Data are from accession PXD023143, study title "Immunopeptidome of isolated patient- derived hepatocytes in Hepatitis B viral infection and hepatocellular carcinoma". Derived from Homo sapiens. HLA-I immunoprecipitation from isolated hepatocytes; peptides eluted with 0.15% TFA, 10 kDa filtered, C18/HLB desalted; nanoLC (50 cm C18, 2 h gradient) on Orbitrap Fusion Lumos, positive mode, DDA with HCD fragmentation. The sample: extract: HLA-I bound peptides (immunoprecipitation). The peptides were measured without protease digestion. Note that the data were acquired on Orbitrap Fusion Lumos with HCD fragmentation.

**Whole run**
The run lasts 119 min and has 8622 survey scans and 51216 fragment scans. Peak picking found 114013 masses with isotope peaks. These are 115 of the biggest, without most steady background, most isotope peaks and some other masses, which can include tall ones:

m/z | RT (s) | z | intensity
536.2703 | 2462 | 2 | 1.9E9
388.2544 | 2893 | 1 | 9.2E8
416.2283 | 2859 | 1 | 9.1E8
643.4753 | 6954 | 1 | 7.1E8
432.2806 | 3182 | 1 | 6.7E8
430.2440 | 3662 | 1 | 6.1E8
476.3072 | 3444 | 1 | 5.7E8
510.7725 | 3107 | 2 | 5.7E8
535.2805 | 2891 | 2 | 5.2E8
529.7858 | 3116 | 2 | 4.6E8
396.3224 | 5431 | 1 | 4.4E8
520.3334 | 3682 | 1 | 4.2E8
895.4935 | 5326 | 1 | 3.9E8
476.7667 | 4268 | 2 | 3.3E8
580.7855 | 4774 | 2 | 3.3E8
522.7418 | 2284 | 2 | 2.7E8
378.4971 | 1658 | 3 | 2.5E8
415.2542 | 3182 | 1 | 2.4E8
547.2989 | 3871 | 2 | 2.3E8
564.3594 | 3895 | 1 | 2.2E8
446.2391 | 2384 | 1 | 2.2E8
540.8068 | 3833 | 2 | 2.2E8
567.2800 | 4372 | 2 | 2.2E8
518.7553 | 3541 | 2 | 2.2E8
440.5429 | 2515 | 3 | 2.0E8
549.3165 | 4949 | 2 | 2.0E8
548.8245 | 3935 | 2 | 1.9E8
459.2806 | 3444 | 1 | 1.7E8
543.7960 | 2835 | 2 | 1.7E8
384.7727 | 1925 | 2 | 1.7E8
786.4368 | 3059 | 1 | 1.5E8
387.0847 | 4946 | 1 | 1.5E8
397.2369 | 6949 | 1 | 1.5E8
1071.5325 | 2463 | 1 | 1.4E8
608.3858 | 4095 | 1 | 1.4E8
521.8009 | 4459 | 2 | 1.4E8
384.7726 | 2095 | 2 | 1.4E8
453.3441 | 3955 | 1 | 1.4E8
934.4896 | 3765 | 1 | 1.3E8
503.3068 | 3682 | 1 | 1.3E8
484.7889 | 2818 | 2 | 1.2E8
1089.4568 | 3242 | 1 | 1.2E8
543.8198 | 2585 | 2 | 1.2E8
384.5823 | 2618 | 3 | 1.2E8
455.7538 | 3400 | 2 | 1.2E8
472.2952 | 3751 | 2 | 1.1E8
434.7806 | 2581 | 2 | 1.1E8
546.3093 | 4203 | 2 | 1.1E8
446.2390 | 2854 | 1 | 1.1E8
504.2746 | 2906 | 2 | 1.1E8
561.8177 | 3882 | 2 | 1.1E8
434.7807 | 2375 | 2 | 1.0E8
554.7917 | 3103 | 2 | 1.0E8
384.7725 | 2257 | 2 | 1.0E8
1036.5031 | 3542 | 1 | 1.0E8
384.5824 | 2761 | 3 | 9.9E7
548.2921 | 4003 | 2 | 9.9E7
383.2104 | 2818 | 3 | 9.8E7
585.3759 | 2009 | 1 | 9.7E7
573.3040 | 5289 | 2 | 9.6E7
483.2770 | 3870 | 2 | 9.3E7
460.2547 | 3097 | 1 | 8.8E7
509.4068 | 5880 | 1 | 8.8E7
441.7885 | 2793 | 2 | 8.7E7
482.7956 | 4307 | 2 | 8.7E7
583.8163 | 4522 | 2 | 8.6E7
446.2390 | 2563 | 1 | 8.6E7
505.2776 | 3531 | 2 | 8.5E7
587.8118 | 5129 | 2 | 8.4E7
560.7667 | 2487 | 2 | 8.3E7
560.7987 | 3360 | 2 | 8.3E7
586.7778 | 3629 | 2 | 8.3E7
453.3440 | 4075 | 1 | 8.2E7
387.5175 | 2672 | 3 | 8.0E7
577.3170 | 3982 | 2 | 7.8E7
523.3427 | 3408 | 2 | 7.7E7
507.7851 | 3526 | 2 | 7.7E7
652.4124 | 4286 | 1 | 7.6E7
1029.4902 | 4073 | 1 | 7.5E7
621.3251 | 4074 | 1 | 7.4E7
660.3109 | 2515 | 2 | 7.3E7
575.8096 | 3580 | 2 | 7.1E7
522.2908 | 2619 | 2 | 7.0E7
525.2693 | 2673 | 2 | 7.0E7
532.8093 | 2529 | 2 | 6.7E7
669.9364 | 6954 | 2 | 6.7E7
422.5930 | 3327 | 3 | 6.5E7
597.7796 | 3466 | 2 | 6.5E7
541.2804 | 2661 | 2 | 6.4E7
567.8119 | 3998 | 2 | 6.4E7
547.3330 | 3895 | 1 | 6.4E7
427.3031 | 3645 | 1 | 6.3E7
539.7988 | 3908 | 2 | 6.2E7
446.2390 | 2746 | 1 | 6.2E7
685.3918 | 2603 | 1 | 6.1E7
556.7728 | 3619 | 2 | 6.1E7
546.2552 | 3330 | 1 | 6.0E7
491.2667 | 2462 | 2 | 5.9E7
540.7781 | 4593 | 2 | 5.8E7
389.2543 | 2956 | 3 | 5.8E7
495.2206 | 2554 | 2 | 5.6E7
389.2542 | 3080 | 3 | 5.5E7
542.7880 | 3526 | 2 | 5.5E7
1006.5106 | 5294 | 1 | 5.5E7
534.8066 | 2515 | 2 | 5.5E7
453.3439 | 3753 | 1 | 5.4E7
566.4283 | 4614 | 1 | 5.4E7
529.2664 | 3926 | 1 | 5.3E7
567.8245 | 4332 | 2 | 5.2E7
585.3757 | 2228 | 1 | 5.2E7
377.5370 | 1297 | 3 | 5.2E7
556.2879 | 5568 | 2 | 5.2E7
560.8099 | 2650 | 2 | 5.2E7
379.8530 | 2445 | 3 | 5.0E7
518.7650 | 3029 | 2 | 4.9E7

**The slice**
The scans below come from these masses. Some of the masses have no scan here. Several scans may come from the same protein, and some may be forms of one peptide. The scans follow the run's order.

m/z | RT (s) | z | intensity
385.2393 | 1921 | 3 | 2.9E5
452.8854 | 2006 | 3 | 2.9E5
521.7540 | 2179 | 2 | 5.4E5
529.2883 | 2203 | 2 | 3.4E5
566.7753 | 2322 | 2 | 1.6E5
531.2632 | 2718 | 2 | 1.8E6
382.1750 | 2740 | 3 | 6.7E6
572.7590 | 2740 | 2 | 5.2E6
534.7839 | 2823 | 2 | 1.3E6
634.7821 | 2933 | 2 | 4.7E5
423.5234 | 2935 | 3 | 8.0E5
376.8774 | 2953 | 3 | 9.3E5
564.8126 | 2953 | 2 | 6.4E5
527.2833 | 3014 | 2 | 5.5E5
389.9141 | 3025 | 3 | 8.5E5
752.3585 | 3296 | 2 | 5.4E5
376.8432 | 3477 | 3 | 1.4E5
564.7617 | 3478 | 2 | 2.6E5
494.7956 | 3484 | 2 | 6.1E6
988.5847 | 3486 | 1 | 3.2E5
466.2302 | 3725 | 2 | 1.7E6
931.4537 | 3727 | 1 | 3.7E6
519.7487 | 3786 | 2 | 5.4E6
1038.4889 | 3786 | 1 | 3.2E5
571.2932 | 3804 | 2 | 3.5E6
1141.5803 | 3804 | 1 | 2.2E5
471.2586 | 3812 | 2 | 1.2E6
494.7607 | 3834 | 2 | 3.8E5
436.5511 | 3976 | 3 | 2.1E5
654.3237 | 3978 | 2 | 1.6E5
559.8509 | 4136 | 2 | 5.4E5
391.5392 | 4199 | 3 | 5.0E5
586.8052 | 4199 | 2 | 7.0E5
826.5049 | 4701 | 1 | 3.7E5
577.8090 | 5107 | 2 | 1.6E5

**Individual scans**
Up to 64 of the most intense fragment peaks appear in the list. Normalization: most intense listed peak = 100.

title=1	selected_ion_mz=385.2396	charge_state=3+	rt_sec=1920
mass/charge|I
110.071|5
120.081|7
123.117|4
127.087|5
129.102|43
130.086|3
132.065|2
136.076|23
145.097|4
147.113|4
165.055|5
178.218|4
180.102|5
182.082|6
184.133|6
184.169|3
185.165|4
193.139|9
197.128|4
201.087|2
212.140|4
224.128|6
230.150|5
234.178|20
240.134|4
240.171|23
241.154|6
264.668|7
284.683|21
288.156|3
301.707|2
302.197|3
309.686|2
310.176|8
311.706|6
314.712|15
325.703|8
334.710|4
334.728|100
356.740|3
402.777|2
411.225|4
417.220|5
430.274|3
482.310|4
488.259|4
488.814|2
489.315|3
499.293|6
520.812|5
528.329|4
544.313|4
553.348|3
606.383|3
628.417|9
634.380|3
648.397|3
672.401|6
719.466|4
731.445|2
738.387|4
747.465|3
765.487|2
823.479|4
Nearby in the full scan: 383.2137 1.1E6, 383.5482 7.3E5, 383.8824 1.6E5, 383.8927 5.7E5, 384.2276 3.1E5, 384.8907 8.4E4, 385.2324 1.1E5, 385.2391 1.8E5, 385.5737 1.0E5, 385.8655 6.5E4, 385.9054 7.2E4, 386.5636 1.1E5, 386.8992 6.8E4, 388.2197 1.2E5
Fragment annotation:
136.08 immonium Y
182.08 y1
197.13 b2-CH4SO
310.18 y2
411.23 y3
488.81 y8-CH4SO++
489.32 y8-CH4SO++ isotope
520.81 y8++
765.49 y6
Ranking:
* IM(+15.99)KKLLTKY	fairly high, 90%
Source protein: Galactose-1-phosphate uridylyltransferase (GALT, P07902)

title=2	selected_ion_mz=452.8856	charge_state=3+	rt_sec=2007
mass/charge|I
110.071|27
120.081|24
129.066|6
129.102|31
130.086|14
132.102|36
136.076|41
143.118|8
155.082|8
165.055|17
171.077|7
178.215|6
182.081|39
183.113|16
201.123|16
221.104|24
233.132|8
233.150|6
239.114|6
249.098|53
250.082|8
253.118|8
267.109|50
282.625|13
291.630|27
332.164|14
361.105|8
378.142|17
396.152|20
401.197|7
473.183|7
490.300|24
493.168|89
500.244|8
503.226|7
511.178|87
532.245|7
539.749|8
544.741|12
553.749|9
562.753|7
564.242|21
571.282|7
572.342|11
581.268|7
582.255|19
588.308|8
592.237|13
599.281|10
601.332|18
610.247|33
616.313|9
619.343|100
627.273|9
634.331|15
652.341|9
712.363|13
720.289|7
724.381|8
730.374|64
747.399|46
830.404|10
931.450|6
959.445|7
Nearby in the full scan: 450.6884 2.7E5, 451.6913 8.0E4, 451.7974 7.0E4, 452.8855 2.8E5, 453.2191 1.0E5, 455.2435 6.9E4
Fragment annotation:
110.07 immonium H
132.10 y1
233.15 y2
239.11 a2
249.10 b2-H2O
267.11 b2
378.14 b3-H2O
396.15 b3
490.30 y4
493.17 b4-H2O
503.23 b8-H2O++
511.18 b4
553.75 b9-H2O++
562.75 b9++
582.26 a5
592.24 b5-H2O
601.33 y5-H2O
610.25 b5
619.34 y5
720.29 b6-H2O
730.37 y6-NH3
747.40 y6
Ranking:
* EHEDVQERTTL	high, 99%
Source protein: Colorectal mutant cancer protein (MCC, P23508)

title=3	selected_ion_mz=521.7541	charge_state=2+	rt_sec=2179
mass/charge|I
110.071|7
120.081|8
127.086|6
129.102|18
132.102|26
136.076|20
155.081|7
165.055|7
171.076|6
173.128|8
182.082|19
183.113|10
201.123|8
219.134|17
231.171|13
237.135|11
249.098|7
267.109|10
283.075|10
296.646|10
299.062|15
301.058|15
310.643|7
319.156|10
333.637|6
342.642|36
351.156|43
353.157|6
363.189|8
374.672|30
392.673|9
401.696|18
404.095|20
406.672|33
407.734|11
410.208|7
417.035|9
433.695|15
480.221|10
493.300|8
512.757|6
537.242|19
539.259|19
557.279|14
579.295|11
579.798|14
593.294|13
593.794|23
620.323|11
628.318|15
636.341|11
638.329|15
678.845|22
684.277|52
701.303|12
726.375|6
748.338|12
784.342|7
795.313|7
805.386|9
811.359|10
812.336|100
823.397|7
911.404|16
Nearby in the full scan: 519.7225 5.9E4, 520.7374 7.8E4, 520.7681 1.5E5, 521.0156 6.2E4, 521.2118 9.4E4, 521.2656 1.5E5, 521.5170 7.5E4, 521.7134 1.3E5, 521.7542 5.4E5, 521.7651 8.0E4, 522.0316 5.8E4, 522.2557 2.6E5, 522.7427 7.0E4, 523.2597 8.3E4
Fragment annotation:
110.07 immonium H
132.10 y1
231.17 y2
237.14 b2
333.64 b6-H2O++
342.64 b6++
406.67 b7++
480.22 b4
537.24 b5
684.28 b6
748.34 b7-CH4SO
784.34 a7
795.31 b7-NH3
812.34 b7
911.40 b8
Ranking:
* VHNEGM(+15.99)QVL	high, 99%
Source protein: A-kinase anchor protein 9 (AKAP9, Q99996)

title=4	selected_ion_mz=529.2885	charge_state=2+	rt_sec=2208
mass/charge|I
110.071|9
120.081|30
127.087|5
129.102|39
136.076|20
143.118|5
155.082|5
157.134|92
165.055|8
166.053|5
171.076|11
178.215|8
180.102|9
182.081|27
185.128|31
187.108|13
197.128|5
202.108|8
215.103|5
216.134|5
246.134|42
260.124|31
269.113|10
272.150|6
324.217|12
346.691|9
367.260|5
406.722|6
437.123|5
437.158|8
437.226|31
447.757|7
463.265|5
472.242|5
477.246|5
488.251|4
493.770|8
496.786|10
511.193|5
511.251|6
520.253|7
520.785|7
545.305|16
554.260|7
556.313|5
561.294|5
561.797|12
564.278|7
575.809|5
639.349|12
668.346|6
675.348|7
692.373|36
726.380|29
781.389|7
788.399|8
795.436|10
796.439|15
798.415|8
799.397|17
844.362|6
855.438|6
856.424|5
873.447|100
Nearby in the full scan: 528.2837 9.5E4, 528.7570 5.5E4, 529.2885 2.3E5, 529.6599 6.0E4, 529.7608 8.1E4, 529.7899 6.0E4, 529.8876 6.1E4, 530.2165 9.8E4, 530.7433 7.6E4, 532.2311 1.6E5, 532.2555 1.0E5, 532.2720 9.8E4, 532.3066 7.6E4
Fragment annotation:
120.08 immonium F
136.08 immonium Y
157.13 a2
182.08 y1
185.13 b2
216.13 internal-SK
437.23 y7++
477.25 internal-FSKN
493.77 y8++
511.25 y4
639.35 y5
726.38 y6
855.44 y7-H2O
856.42 y7-NH3
873.45 y7
Ranking:
* AIFSKNSKY	high, 99%
Source protein: Cleavage stimulation factor subunit 1 (CSTF1, Q05048)

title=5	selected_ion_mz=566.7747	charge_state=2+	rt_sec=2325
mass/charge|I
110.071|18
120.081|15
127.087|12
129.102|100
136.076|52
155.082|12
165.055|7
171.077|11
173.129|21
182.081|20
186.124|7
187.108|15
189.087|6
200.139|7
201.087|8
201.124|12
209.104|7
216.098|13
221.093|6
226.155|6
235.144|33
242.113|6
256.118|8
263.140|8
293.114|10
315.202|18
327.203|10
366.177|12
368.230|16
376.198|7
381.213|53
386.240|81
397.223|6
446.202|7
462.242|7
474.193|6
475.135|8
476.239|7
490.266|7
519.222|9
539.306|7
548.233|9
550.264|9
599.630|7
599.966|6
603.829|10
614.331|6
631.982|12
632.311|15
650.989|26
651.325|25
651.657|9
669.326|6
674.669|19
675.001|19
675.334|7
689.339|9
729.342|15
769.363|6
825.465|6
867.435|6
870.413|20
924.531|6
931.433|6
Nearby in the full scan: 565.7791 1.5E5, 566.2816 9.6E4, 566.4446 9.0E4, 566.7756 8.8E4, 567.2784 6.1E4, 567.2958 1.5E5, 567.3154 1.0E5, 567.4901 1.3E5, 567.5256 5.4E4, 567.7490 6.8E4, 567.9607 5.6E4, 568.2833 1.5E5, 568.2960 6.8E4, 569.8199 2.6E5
Fragment annotation:
110.07 immonium H
136.08 immonium Y
182.08 y1
235.14 a2
263.14 b2
293.11 y2-H2O
376.20 b6++
476.24 b8++
519.22 y4
614.33 b5
632.31 y5
769.36 y6
870.41 y7
Ranking:
* YVTHLHAEY	high, 99%
Source protein: Sphingomyelin phosphodiesterase 2 (SMPD2, O60906)

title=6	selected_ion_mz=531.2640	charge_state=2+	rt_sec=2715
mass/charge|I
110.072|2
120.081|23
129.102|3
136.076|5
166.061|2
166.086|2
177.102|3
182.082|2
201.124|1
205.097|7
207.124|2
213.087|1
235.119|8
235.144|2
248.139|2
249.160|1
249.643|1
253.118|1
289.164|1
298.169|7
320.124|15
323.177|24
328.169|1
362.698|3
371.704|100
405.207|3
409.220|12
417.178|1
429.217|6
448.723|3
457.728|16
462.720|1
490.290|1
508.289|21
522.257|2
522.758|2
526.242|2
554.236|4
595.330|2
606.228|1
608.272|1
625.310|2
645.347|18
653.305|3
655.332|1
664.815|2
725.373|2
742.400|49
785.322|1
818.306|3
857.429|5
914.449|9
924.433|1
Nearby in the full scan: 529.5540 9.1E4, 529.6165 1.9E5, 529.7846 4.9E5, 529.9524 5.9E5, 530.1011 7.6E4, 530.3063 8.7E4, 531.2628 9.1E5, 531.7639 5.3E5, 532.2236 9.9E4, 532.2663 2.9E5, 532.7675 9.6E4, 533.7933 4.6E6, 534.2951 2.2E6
Fragment annotation:
110.07 immonium H
120.08 immonium F
166.09 y1
177.10 a2
205.10 b2
207.12 internal-PH-CO
213.09 internal-DP
235.12 internal-PH
253.12 y2
320.12 b3
323.18 y5++
362.70 y6-H2O++
371.70 y6++
405.21 b7++
409.22 y3
417.18 b4
429.22 y7++
448.72 b8++
457.73 y8++
490.29 internal-PHVR
508.29 y4
522.26 prec-H2O++
522.76 prec-H2O++ isotope
526.24 a5
554.24 b5
625.31 a6
645.35 y5
653.31 b6
725.37 y6-NH3
742.40 y6
857.43 y7
914.45 y8
Ranking:
* FGDPHVRSF	high, 99%
Source protein: Hemojuvelin (HJV, Q6ZVN8)

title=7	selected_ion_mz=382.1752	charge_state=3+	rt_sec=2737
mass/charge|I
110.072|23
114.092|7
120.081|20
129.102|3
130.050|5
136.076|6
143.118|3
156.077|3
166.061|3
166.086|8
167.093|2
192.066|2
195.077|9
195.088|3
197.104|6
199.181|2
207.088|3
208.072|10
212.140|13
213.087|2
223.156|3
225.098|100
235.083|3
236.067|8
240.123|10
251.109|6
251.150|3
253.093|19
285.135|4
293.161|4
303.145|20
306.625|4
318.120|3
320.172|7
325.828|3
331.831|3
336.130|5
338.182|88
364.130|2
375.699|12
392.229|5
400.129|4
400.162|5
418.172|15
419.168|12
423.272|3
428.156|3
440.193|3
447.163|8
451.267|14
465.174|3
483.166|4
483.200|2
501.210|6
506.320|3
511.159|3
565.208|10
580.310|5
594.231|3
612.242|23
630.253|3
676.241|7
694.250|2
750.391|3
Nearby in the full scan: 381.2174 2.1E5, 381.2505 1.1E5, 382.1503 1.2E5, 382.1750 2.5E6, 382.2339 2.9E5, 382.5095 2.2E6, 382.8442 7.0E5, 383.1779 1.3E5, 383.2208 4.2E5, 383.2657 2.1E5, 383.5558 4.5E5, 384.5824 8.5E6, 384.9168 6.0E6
Fragment annotation:
110.07 immonium H
120.08 immonium F
166.09 y1
197.10 a2
207.09 b2-H2O
223.16 internal-HI-CO
225.10 b2
251.15 internal-HI
253.09 internal-DH
285.14 y2-H2O
303.15 y2
320.17 b3-H2O
338.18 b3
400.13 internal-M(+15.99)DH
400.16 y3-H2O
418.17 y3
423.27 a4
451.27 b4
501.21 y4-CH4SO
565.21 y4
580.31 b5
630.25 y5-CH4SO
676.24 y5-H2O
694.25 y5
Ranking:
* SHILEM(+15.99)DHF	high, 99%
Source protein: Cystathionine beta-synthase (CBS, P35520)

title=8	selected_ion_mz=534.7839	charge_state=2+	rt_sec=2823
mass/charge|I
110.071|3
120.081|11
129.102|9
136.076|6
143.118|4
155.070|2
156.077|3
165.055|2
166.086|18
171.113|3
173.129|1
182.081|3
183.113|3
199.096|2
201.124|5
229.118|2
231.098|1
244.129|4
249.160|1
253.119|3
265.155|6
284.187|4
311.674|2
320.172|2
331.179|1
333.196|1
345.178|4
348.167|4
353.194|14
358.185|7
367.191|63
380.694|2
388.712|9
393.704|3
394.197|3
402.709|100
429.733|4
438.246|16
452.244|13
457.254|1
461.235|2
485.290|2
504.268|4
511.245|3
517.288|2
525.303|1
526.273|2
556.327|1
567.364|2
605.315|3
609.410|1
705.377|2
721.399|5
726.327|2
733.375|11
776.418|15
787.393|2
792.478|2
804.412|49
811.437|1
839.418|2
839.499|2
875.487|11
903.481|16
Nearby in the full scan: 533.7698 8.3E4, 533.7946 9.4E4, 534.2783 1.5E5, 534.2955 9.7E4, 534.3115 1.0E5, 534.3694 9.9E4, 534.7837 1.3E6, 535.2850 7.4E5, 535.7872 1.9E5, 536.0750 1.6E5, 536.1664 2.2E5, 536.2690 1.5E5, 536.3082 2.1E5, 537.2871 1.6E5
Fragment annotation:
110.07 immonium H
120.08 immonium F
143.12 internal-AV-CO
166.09 y1
171.11 internal-AV
183.11 a2
265.16 y2
320.17 a3
348.17 b3
358.19 b6-H2O++
367.19 b6++
393.70 b7-H2O++
394.20 b7-NH3++
402.71 b7++
429.73 y7++
452.24 b8++
457.25 internal-RTQA
504.27 b4
526.27 prec-NH3++
605.32 b5
705.38 a6
721.40 y6
733.38 b6
776.42 a7
787.39 b7-NH3
804.41 b7
875.49 a8
903.48 b8
Ranking:
* (-17.03)-QVHRTQAVF	high, 99%
Source protein: Cleavage stimulation factor subunit 1 (CSTF1, Q05048)

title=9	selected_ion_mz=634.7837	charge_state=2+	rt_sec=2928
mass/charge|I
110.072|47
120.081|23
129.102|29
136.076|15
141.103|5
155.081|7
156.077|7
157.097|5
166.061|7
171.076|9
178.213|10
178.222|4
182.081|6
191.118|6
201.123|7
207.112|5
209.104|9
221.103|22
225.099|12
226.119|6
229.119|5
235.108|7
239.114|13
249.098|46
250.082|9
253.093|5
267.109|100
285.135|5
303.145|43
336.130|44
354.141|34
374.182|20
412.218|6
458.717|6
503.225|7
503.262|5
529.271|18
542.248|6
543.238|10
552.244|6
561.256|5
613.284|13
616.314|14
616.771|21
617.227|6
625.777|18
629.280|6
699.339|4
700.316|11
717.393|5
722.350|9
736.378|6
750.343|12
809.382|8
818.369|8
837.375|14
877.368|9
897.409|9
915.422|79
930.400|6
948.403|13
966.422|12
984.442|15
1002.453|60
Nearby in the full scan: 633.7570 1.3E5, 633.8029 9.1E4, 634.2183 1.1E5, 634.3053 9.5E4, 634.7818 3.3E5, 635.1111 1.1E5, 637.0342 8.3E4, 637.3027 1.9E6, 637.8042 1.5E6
Fragment annotation:
110.07 immonium H
120.08 immonium F
201.12 internal-DL-CO
209.10 internal-AH
225.10 internal-HS
229.12 internal-DL
239.11 a2
249.10 b2-H2O
267.11 b2
285.14 y2-H2O
303.15 y2
336.13 b3-H2O
354.14 b3
374.18 y3
503.23 y4
542.25 internal-PSDLE
543.24 b10-H2O++
552.24 b10++
561.26 y10-H2O++
613.28 internal-PSDLEA
616.31 y5
625.78 prec-H2O++
818.37 y7
877.37 b8-H2O
897.41 y8-H2O
915.42 y8
948.40 b9-H2O
966.42 b9
984.44 y9-H2O
1002.45 y9
Ranking:
* EHSPSDLEAHF	high, 99%
Source protein: Serine/threonine-protein phosphatase 2A 65 kDa regulatory subunit A alpha isoform (PPP2R1A, P30153)

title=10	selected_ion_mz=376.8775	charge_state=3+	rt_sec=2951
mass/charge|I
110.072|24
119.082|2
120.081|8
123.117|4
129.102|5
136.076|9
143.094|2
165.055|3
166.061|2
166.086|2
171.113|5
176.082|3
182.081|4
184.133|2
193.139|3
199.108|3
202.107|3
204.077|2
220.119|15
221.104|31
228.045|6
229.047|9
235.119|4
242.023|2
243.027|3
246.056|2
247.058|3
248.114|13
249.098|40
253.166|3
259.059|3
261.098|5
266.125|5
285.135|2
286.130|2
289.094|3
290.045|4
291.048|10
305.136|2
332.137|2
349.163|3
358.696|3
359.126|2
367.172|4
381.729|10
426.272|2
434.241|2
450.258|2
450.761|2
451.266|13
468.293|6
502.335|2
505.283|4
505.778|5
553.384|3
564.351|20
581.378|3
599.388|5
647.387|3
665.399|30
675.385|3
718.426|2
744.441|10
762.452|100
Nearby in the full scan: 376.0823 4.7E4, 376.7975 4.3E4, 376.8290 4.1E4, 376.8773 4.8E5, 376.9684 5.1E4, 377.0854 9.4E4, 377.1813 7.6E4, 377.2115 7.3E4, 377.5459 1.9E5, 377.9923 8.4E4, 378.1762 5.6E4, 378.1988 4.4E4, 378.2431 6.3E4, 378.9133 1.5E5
Fragment annotation:
110.07 immonium H
136.08 immonium Y
171.11 internal-PT-CO
182.08 y1
199.11 internal-PT
235.12 internal-HP
266.13 internal-QH
349.16 b3-H2O
367.17 b3
381.73 y6++
434.24 y3-NH3
450.26 y7++
450.76 y7++ isotope
451.27 y3
468.29 internal-PTLR
505.28 y8-H2O++
505.78 y8-NH3++
564.35 y4
581.38 internal-PTLRL
647.39 y5-H2O
665.40 y5
744.44 y6-H2O
762.45 y6
Ranking:
* TQHPTLRLY	high, 99%
Source protein: Cleavage stimulation factor subunit 1 (CSTF1, Q05048)

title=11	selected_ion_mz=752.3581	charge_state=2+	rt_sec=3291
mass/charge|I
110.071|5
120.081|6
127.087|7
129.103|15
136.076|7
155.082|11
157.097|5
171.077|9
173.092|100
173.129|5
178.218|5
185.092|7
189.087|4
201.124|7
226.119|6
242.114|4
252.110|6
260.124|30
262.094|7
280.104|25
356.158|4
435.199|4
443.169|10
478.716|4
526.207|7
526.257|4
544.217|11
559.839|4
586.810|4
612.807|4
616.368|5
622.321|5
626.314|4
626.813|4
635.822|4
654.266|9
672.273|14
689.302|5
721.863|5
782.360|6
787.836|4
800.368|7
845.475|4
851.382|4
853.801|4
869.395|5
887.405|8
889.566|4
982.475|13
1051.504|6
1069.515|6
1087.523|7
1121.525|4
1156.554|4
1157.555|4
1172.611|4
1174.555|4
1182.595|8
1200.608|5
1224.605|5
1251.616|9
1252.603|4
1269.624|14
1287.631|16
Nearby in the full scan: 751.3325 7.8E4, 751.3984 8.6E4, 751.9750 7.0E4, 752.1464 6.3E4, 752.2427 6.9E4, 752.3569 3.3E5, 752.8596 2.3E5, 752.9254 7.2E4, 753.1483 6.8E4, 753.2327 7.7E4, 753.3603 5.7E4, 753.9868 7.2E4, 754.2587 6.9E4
Fragment annotation: nothing assigned
Ranking: unknown

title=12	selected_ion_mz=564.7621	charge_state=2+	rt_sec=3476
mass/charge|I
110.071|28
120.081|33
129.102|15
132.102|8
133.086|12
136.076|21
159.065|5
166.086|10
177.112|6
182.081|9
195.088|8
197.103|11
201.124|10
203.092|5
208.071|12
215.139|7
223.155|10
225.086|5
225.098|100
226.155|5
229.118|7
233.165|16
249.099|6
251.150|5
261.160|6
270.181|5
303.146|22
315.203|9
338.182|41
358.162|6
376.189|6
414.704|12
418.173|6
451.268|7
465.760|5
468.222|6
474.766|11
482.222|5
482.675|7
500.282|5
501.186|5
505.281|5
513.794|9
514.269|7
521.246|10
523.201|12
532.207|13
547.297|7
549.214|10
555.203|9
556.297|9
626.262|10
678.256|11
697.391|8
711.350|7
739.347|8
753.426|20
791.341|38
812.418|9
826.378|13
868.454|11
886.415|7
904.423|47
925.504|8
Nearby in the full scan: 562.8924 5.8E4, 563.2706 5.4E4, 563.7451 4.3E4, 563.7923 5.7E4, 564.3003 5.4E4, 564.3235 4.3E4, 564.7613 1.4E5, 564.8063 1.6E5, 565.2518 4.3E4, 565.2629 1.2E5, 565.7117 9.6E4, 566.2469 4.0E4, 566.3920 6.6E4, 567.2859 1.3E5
Relative to scan 7, this peptide measures about 15.99 Da lighter. The peaks in common include that scan's b2, b3, b4, y1, y2 and y3. Shifted by that mass: that scan's y4 to 549.21, y5 to 678.26.
Fragment annotation:
110.07 immonium H
120.08 immonium F
166.09 y1
197.10 a2
223.16 internal-HI-CO
225.10 b2
251.15 internal-HI
303.15 y2
338.18 b3
418.17 y3
451.27 b4
482.22 b8++
521.25 y8++
549.21 y4
678.26 y5
711.35 b6
791.34 y6
826.38 b7
886.42 y7-H2O
904.42 y7
Ranking:
* SHILEMDHF	high, 99%
Source protein: Cystathionine beta-synthase (CBS, P35520)

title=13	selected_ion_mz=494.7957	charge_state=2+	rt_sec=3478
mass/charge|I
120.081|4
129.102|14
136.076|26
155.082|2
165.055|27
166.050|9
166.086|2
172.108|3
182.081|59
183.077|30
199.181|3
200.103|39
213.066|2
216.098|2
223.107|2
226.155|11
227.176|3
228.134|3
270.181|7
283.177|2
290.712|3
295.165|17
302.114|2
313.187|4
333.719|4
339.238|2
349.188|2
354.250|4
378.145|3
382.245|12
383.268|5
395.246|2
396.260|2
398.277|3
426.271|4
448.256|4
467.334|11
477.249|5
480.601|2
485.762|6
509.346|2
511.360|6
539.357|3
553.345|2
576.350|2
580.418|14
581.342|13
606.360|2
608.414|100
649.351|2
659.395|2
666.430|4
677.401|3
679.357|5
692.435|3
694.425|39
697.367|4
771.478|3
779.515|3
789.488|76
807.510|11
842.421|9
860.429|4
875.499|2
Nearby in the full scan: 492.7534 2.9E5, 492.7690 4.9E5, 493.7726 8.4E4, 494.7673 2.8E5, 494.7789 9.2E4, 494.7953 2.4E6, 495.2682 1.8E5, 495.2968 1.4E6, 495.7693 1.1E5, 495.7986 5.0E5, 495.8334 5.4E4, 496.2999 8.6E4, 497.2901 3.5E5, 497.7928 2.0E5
Fragment annotation:
136.08 immonium Y
172.11 a2
182.08 y1
183.08 b2-NH3
199.18 internal-LL-CO
200.10 b2
226.16 internal-PK
227.18 internal-LL
270.18 internal-GVL
283.18 internal-PKG
295.17 y2
382.25 internal-PKGV
383.27 internal-GVLL
395.25 y7++
398.28 internal-KGVL
553.35 a6
581.34 b6
608.41 internal-PKGVLL
666.43 a7
677.40 b7-NH3
692.44 y6
694.43 b7
779.52 a8
789.49 y7
807.51 b8
Ranking:
* AQPKGVLLY	high, 99%
Source protein: 26S proteasome regulatory subunit 8 (PSMC5, P62195)

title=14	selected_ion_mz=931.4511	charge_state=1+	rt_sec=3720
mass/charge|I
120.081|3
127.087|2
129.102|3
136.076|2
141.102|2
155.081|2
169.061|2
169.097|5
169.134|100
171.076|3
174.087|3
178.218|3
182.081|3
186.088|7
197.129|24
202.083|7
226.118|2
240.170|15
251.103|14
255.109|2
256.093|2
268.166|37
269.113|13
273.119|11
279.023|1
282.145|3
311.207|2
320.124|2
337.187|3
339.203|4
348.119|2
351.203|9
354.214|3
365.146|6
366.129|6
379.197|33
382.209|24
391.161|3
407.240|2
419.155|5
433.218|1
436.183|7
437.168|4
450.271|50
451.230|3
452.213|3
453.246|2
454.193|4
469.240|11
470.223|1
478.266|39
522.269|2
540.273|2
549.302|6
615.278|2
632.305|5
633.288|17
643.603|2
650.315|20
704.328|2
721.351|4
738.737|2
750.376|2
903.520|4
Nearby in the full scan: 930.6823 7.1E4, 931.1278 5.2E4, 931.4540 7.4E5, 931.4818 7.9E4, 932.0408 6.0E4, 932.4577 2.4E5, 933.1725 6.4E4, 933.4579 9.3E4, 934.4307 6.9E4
Fragment annotation:
136.08 immonium Y
182.08 y1
251.10 y2-H2O
255.11 internal-ANS-H2O
268.17 internal-VAP
269.11 y2
273.12 internal-ANS
282.15 b3
339.20 internal-APVA
351.20 a4
365.15 y3-H2O
379.20 b4
382.21 internal-PVAN
436.18 y4-H2O
437.17 y4-NH3
450.27 a5
454.19 y4
469.24 internal-PVANS
478.27 b5
549.30 b6
632.31 y6-H2O
633.29 y6-NH3
650.32 y6
704.33 y7-NH3
721.35 y7
750.38 b8
Ranking:
* (-17.03)-QVAPVANSY	high, 99%
Source protein: Protein C-ets-2 (ETS2, P15036)

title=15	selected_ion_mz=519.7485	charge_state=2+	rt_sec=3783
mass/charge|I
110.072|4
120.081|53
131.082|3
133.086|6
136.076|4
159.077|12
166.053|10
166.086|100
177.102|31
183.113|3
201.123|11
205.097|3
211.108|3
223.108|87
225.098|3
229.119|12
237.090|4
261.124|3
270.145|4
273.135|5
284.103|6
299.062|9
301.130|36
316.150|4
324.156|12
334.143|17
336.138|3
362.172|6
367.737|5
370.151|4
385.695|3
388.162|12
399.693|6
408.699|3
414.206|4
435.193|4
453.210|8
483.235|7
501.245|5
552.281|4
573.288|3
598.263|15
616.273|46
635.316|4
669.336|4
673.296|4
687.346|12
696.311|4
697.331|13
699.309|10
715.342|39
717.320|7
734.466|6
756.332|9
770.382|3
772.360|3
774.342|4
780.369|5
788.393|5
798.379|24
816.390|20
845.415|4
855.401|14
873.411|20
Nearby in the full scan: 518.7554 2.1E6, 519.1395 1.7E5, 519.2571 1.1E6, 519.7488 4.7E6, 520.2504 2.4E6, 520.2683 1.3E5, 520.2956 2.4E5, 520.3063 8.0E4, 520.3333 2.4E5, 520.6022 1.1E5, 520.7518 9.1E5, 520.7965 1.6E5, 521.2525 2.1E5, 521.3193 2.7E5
Fragment annotation:
110.07 immonium H
120.08 immonium F
131.08 internal-TG-CO
136.08 immonium Y
159.08 internal-TG
166.09 y1
183.11 internal-SL-H2O
201.12 internal-SL
205.10 y2-H2O
223.11 y2
225.10 internal-HS
229.12 internal-LD
273.14 a2
301.13 b2
316.15 internal-SLD
324.16 y3
370.15 b3-H2O
388.16 b3
399.69 b7-H2O++
408.70 b7++
453.21 internal-HSLD
483.24 b4-H2O
501.25 b4
598.26 b5-H2O
616.27 b5
687.35 a6
697.33 b6-H2O
715.34 b6
788.39 a7
798.38 b7-H2O
816.39 b7
845.42 a8
855.40 b8-H2O
873.41 b8
Ranking:
* YHSLDVTGF	high, 99%
Source protein: UDP-glucuronosyltransferase 2B4 (UGT2B4, P06133)

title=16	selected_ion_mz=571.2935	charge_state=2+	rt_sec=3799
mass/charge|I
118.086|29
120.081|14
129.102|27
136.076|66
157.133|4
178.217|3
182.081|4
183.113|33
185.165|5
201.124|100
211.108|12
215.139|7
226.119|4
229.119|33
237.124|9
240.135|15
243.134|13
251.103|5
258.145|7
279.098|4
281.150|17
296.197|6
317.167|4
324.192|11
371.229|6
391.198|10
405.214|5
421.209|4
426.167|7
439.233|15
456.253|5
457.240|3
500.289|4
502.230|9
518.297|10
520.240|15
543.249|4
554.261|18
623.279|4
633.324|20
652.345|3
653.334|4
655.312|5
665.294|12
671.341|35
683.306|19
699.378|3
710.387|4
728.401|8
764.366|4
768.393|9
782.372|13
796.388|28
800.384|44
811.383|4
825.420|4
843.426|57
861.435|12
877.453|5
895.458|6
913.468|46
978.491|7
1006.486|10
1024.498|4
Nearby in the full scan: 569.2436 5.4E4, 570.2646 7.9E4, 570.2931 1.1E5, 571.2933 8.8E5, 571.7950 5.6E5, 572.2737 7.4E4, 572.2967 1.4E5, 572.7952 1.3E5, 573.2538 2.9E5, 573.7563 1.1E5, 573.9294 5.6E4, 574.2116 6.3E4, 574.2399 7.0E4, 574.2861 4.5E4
Fragment annotation:
118.09 y1
120.08 immonium F
136.08 immonium Y
201.12 a2
211.11 b2-H2O
215.14 internal-IE-CO
229.12 b2
240.14 internal-EK-H2O
243.13 internal-IE
251.10 internal-DY-CO
258.15 internal-EK
279.10 internal-DY
281.15 y2
324.19 b3-H2O
371.23 internal-IEK
391.20 internal-KFD
405.21 internal-EKF
426.17 internal-FDY
457.24 y7++
518.30 internal-IEKF
520.24 internal-EKFD
543.25 y4
554.26 internal-KFDY
653.33 y5-H2O
671.34 y5
728.40 b6-H2O
782.37 y6-H2O
800.38 y6
843.43 b7-H2O
861.44 b7
895.46 y7-H2O
913.47 y7
1006.49 b8-H2O
1024.50 b8
Ranking:
* EVIEKFDYV	high, 99%
Source protein: Phosphomannomutase 1 (PMM1, Q92871)

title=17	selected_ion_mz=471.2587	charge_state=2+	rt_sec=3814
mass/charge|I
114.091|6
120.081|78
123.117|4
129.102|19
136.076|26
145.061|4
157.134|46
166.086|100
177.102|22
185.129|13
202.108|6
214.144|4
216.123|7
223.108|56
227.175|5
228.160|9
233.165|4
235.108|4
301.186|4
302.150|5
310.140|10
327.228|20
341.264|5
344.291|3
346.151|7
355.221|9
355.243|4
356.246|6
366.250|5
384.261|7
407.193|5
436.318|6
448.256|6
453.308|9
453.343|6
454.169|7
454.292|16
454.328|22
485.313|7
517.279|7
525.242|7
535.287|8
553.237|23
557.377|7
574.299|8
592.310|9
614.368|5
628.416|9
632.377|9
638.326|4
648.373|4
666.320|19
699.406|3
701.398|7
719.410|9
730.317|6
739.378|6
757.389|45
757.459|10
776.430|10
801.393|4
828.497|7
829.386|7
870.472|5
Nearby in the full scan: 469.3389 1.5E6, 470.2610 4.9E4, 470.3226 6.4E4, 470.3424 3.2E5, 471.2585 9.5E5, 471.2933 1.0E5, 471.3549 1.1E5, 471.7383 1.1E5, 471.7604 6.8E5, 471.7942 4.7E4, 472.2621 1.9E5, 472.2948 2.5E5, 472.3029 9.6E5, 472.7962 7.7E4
Fragment annotation:
120.08 immonium F
145.06 internal-SG
157.13 a2
166.09 y1
185.13 b2
223.11 y2
235.11 internal-FS
301.19 internal-KAT
310.14 y3
366.25 b4-H2O
384.26 b4
407.19 internal-ATFS
448.26 internal-KATF
485.31 b5
614.37 b6-H2O
632.38 b6
701.40 b7-H2O
719.41 b7
739.38 y7-H2O
757.39 y7
776.43 b8
870.47 y8
Ranking:
* ALKATFSGF	high, 99%
Source protein: Protein C-ets-2 (ETS2, P15036) (or a close relative)

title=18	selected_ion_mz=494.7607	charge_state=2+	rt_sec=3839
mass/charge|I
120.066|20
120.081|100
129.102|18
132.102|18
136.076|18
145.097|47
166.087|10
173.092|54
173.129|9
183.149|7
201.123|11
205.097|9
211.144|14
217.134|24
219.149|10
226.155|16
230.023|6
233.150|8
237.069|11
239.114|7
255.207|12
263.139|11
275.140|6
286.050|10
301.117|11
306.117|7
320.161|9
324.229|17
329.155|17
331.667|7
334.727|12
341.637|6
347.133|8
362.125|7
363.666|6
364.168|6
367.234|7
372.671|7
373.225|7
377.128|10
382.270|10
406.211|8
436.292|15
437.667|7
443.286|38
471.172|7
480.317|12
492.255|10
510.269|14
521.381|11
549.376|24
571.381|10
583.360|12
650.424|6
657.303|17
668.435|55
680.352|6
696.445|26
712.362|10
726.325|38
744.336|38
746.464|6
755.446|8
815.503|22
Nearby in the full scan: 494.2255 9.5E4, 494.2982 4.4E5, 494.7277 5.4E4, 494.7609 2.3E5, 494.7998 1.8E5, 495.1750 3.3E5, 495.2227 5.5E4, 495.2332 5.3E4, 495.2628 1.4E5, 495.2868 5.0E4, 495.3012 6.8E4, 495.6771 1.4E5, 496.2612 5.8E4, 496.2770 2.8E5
Fragment annotation:
132.10 y1
239.11 b2
329.16 b6++
363.67 b7-H2O++
372.67 b7++
492.26 b5-H2O
510.27 b5
657.30 b6
726.33 b7-H2O
744.34 b7
Ranking:
* THASIM(+15.99)SLL	high, 98%
Source protein: Adenosine receptor A3 (ADORA3, P0DMS8)
Likely co-fragmented peptide: TAFPKPLLT, 2+, precursor 494.30. Ions: y1 120.07, b2 173.09, y2 233.15, b3 320.16, y4 443.29, y5 571.38, y6 668.44, b7 755.45, y7 815.50

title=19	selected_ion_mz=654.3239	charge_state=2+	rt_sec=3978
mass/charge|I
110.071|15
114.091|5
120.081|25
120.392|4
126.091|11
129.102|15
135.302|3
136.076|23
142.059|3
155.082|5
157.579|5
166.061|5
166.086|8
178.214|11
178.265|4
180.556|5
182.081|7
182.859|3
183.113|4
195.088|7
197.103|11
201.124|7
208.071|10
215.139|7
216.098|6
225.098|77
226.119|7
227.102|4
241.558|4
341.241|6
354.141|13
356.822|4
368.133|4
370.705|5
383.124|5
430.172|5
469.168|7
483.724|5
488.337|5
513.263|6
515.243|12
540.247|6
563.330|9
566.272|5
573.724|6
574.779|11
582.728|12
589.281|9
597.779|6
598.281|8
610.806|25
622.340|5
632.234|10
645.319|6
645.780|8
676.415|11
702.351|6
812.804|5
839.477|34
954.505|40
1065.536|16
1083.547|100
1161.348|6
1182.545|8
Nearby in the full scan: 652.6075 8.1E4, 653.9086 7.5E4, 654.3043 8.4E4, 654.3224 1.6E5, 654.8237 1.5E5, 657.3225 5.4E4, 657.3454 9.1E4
Fragment annotation:
110.07 immonium H
114.09 y1-H2O
120.08 immonium F
136.08 immonium Y
197.10 a2
225.10 b2
354.14 b3
469.17 b4
515.24 b8++
563.33 y4
610.81 y9++
632.23 b5
645.32 prec-H2O++
676.42 y5
839.48 y6
954.51 y7
1065.54 y8-H2O
1083.55 y8
Ranking:
* SHEDYIRQFL	high, 99%
Source protein: Biliverdin reductase A (BLVRA, P53004)

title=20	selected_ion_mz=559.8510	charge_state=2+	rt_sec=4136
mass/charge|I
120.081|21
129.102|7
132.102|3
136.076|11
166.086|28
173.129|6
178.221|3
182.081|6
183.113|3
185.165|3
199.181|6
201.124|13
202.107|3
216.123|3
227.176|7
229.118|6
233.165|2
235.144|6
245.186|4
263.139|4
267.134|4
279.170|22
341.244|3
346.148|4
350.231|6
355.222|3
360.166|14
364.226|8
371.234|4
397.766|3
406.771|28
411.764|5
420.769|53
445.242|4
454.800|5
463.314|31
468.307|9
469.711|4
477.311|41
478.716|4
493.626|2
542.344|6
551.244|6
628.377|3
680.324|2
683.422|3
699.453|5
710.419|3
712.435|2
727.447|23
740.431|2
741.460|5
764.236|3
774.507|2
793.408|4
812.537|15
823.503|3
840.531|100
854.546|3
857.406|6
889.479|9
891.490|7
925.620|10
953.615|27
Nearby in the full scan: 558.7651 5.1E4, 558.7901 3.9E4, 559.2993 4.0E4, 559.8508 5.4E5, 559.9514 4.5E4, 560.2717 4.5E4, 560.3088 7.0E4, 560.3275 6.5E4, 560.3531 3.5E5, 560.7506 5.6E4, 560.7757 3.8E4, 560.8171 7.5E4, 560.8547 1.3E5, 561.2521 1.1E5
Fragment annotation:
120.08 immonium F
166.09 y1
199.18 a2
227.18 b2
279.17 y2
411.76 b7-H2O++
420.77 b7++
468.31 b8-H2O++
477.31 b8++
712.44 b6
812.54 a7
823.50 b7-NH3
840.53 b7
925.62 a8
953.62 b8
Ranking:
* LIRDTIKIF	medium, 80%
Source protein: Collagen alpha-1(XIX) chain (COL19A1, Q14993), if the peptide is right

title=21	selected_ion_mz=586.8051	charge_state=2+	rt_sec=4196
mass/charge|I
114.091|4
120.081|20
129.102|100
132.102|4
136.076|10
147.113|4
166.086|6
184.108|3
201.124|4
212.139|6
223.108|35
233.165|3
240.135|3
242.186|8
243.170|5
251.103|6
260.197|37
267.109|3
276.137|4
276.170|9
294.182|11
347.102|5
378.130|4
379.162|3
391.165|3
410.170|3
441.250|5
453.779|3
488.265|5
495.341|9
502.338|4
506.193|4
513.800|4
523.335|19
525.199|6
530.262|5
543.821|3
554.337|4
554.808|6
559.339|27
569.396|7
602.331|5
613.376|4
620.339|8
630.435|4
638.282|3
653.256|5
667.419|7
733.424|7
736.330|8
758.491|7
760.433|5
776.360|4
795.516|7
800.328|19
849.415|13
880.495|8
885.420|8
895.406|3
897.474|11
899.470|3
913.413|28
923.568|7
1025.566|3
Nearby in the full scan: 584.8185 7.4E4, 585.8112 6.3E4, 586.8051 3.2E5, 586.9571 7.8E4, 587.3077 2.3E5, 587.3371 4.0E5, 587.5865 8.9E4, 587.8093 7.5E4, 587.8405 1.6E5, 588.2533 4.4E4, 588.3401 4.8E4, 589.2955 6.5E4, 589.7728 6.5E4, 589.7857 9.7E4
Fragment annotation:
114.09 y1-H2O
120.08 immonium F
132.10 y1
212.14 b2-CH4SO
242.19 y2-H2O
243.17 y2-NH3
260.20 y2
276.14 b2
378.13 internal-DDF
391.17 b3
410.17 internal-DFF
502.34 y4-H2O
506.19 b4
525.20 internal-DDFF
554.81 prec-CH4SO++
653.26 b5
667.42 y5
736.33 b6-CH4SO
800.33 b6
849.42 b7-CH4SO
885.42 a7
895.41 b7-H2O
897.47 y7
913.41 b7
1025.57 y8
Ranking:
* M(+15.99)KDDFFIKI	high, 99%
Source protein: Phosphatidylinositol transfer protein beta isoform (PITPNB, P48739)
Likely co-fragmented peptide: SYQKLLFKF, 2+, precursor 587.34. Ions: y1 166.09, b2 251.10, y2 294.18, b3 379.16, y3 441.25, y4 554.34, b5 620.34, b6 733.42, y6 795.52, b7 880.50, y7 923.57

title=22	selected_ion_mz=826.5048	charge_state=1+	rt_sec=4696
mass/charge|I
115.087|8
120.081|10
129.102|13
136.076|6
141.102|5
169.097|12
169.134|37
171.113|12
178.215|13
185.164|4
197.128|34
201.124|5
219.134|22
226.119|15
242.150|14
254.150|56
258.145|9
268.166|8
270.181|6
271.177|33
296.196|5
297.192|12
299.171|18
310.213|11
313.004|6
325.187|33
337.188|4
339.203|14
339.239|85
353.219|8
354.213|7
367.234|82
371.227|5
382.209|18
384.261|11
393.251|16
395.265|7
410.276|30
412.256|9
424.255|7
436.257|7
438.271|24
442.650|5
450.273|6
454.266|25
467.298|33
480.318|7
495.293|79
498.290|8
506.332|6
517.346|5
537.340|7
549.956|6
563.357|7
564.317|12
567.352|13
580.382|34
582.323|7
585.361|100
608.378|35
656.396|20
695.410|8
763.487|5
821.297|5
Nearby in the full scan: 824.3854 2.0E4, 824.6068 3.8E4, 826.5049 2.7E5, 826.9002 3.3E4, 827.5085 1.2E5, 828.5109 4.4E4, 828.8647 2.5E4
Fragment annotation:
171.11 b2
201.12 y2-H2O
219.13 y2
226.12 internal-GAP
242.15 b3
254.15 internal-PVG
258.15 internal-GIS
268.17 internal-APV
270.18 internal-VGI
325.19 internal-GAPV
339.20 b4
367.23 internal-PVGI
371.23 y4-H2O
410.28 a5
438.27 b5
454.27 internal-PVGIS
467.30 a6
495.29 b6
567.35 y6-H2O
580.38 a7
585.36 y6
608.38 b7
656.40 y7
695.41 b8
Ranking:
* IGAPVGISL	high, 99%
Source protein: E3 ubiquitin-protein ligase RNF19B (RNF19B, Q6ZMZ0)

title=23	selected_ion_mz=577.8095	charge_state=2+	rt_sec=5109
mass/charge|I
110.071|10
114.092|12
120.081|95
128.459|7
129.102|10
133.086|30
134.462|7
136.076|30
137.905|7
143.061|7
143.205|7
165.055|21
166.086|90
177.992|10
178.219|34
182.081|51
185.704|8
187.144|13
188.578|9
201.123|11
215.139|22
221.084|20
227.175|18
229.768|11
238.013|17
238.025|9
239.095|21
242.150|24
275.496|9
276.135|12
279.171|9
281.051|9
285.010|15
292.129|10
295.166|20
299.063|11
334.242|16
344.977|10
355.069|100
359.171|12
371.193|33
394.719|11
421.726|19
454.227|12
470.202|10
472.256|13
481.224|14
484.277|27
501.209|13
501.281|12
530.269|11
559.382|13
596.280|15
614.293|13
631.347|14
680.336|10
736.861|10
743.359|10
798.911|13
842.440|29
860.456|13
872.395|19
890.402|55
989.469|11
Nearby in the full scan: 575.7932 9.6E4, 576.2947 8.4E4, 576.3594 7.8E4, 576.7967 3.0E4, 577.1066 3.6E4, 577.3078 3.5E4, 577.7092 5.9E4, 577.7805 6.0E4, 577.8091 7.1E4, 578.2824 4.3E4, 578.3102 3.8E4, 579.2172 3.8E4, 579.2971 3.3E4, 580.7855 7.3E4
Fragment annotation:
120.08 immonium F
136.08 immonium Y
182.08 y1
242.15 b2
295.17 y2
371.19 b3
484.28 b4
631.35 b5
842.44 b7-H2O
860.46 b7
Ranking:
* IQEIFQTLY	high, 99%
Source protein: Colorectal mutant cancer protein (MCC, P23508)

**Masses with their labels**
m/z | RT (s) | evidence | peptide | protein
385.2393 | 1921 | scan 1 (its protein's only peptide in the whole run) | IM(+15.99)KKLLTKY | GALT (rests on one peptide)
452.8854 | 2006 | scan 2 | EHEDVQERTTL | MCC
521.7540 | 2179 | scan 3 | VHNEGM(+15.99)QVL | AKAP9
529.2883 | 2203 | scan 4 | AIFSKNSKY | CSTF1
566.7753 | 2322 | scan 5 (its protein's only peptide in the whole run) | YVTHLHAEY | SMPD2 (rests on one peptide)
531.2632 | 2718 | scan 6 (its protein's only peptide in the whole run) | FGDPHVRSF | HJV (rests on one peptide)
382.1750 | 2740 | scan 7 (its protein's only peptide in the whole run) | SHILEM(+15.99)DHF | CBS (rests on one peptide)
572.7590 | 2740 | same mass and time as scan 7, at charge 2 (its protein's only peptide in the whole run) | SHILEM(+15.99)DHF | CBS (rests on one peptide)
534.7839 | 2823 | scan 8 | (-17.03)-QVHRTQAVF | CSTF1
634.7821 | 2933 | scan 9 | EHSPSDLEAHF | PPP2R1A
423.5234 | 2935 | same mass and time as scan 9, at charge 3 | EHSPSDLEAHF | PPP2R1A
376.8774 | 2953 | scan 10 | TQHPTLRLY | CSTF1
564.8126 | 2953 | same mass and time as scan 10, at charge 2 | TQHPTLRLY | CSTF1
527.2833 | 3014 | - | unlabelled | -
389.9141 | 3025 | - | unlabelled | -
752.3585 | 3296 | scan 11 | unlabelled | -
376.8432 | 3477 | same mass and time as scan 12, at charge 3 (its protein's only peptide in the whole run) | SHILEMDHF | CBS (rests on one peptide)
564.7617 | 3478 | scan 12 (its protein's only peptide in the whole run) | SHILEMDHF | CBS (rests on one peptide)
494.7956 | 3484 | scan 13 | AQPKGVLLY | PSMC5
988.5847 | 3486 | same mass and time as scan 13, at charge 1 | AQPKGVLLY | PSMC5
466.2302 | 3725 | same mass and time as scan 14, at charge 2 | (-17.03)-QVAPVANSY | ETS2
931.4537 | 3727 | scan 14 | (-17.03)-QVAPVANSY | ETS2
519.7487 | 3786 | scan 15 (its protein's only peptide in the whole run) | YHSLDVTGF | UGT2B4 (rests on one peptide)
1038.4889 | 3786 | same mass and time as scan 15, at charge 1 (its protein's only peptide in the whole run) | YHSLDVTGF | UGT2B4 (rests on one peptide)
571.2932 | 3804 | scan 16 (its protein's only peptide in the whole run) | EVIEKFDYV | PMM1 (rests on one peptide)
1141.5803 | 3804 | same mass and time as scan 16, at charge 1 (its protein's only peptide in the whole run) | EVIEKFDYV | PMM1 (rests on one peptide)
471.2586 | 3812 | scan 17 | ALKATFSGF | ETS2 (or a close relative)
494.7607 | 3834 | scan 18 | THASIM(+15.99)SLL | ADORA3
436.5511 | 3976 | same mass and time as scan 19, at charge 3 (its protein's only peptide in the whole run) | SHEDYIRQFL | BLVRA (rests on one peptide)
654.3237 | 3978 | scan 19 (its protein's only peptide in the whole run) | SHEDYIRQFL | BLVRA (rests on one peptide)
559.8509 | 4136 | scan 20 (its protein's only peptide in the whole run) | LIRDTIKIF (uncertain) | COL19A1, if the peptide is right (rests on one peptide)
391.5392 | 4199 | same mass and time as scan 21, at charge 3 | M(+15.99)KDDFFIKI | PITPNB
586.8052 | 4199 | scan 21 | M(+15.99)KDDFFIKI | PITPNB
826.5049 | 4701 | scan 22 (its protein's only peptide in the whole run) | IGAPVGISL | RNF19B (rests on one peptide)
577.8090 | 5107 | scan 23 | IQEIFQTLY | MCC

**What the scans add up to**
- Scans 2 and 23: 2 peptides of Colorectal mutant cancer protein (MCC, P23508). These scans cover residues 66-76 and 374-382 of its 829 residues.
- Scans 4, 8 and 10: 3 peptides of Cleavage stimulation factor subunit 1 (CSTF1, Q05048). These scans cover residues 236-244, 312-320 and 353-361 of its 431 residues.
- Scans 14 and 17: 2 peptides of Protein C-ets-2 (ETS2, P15036). These scans cover residues 11-19 and 82-90 of its 469 residues. 1 of the peptides could also come from a close relative.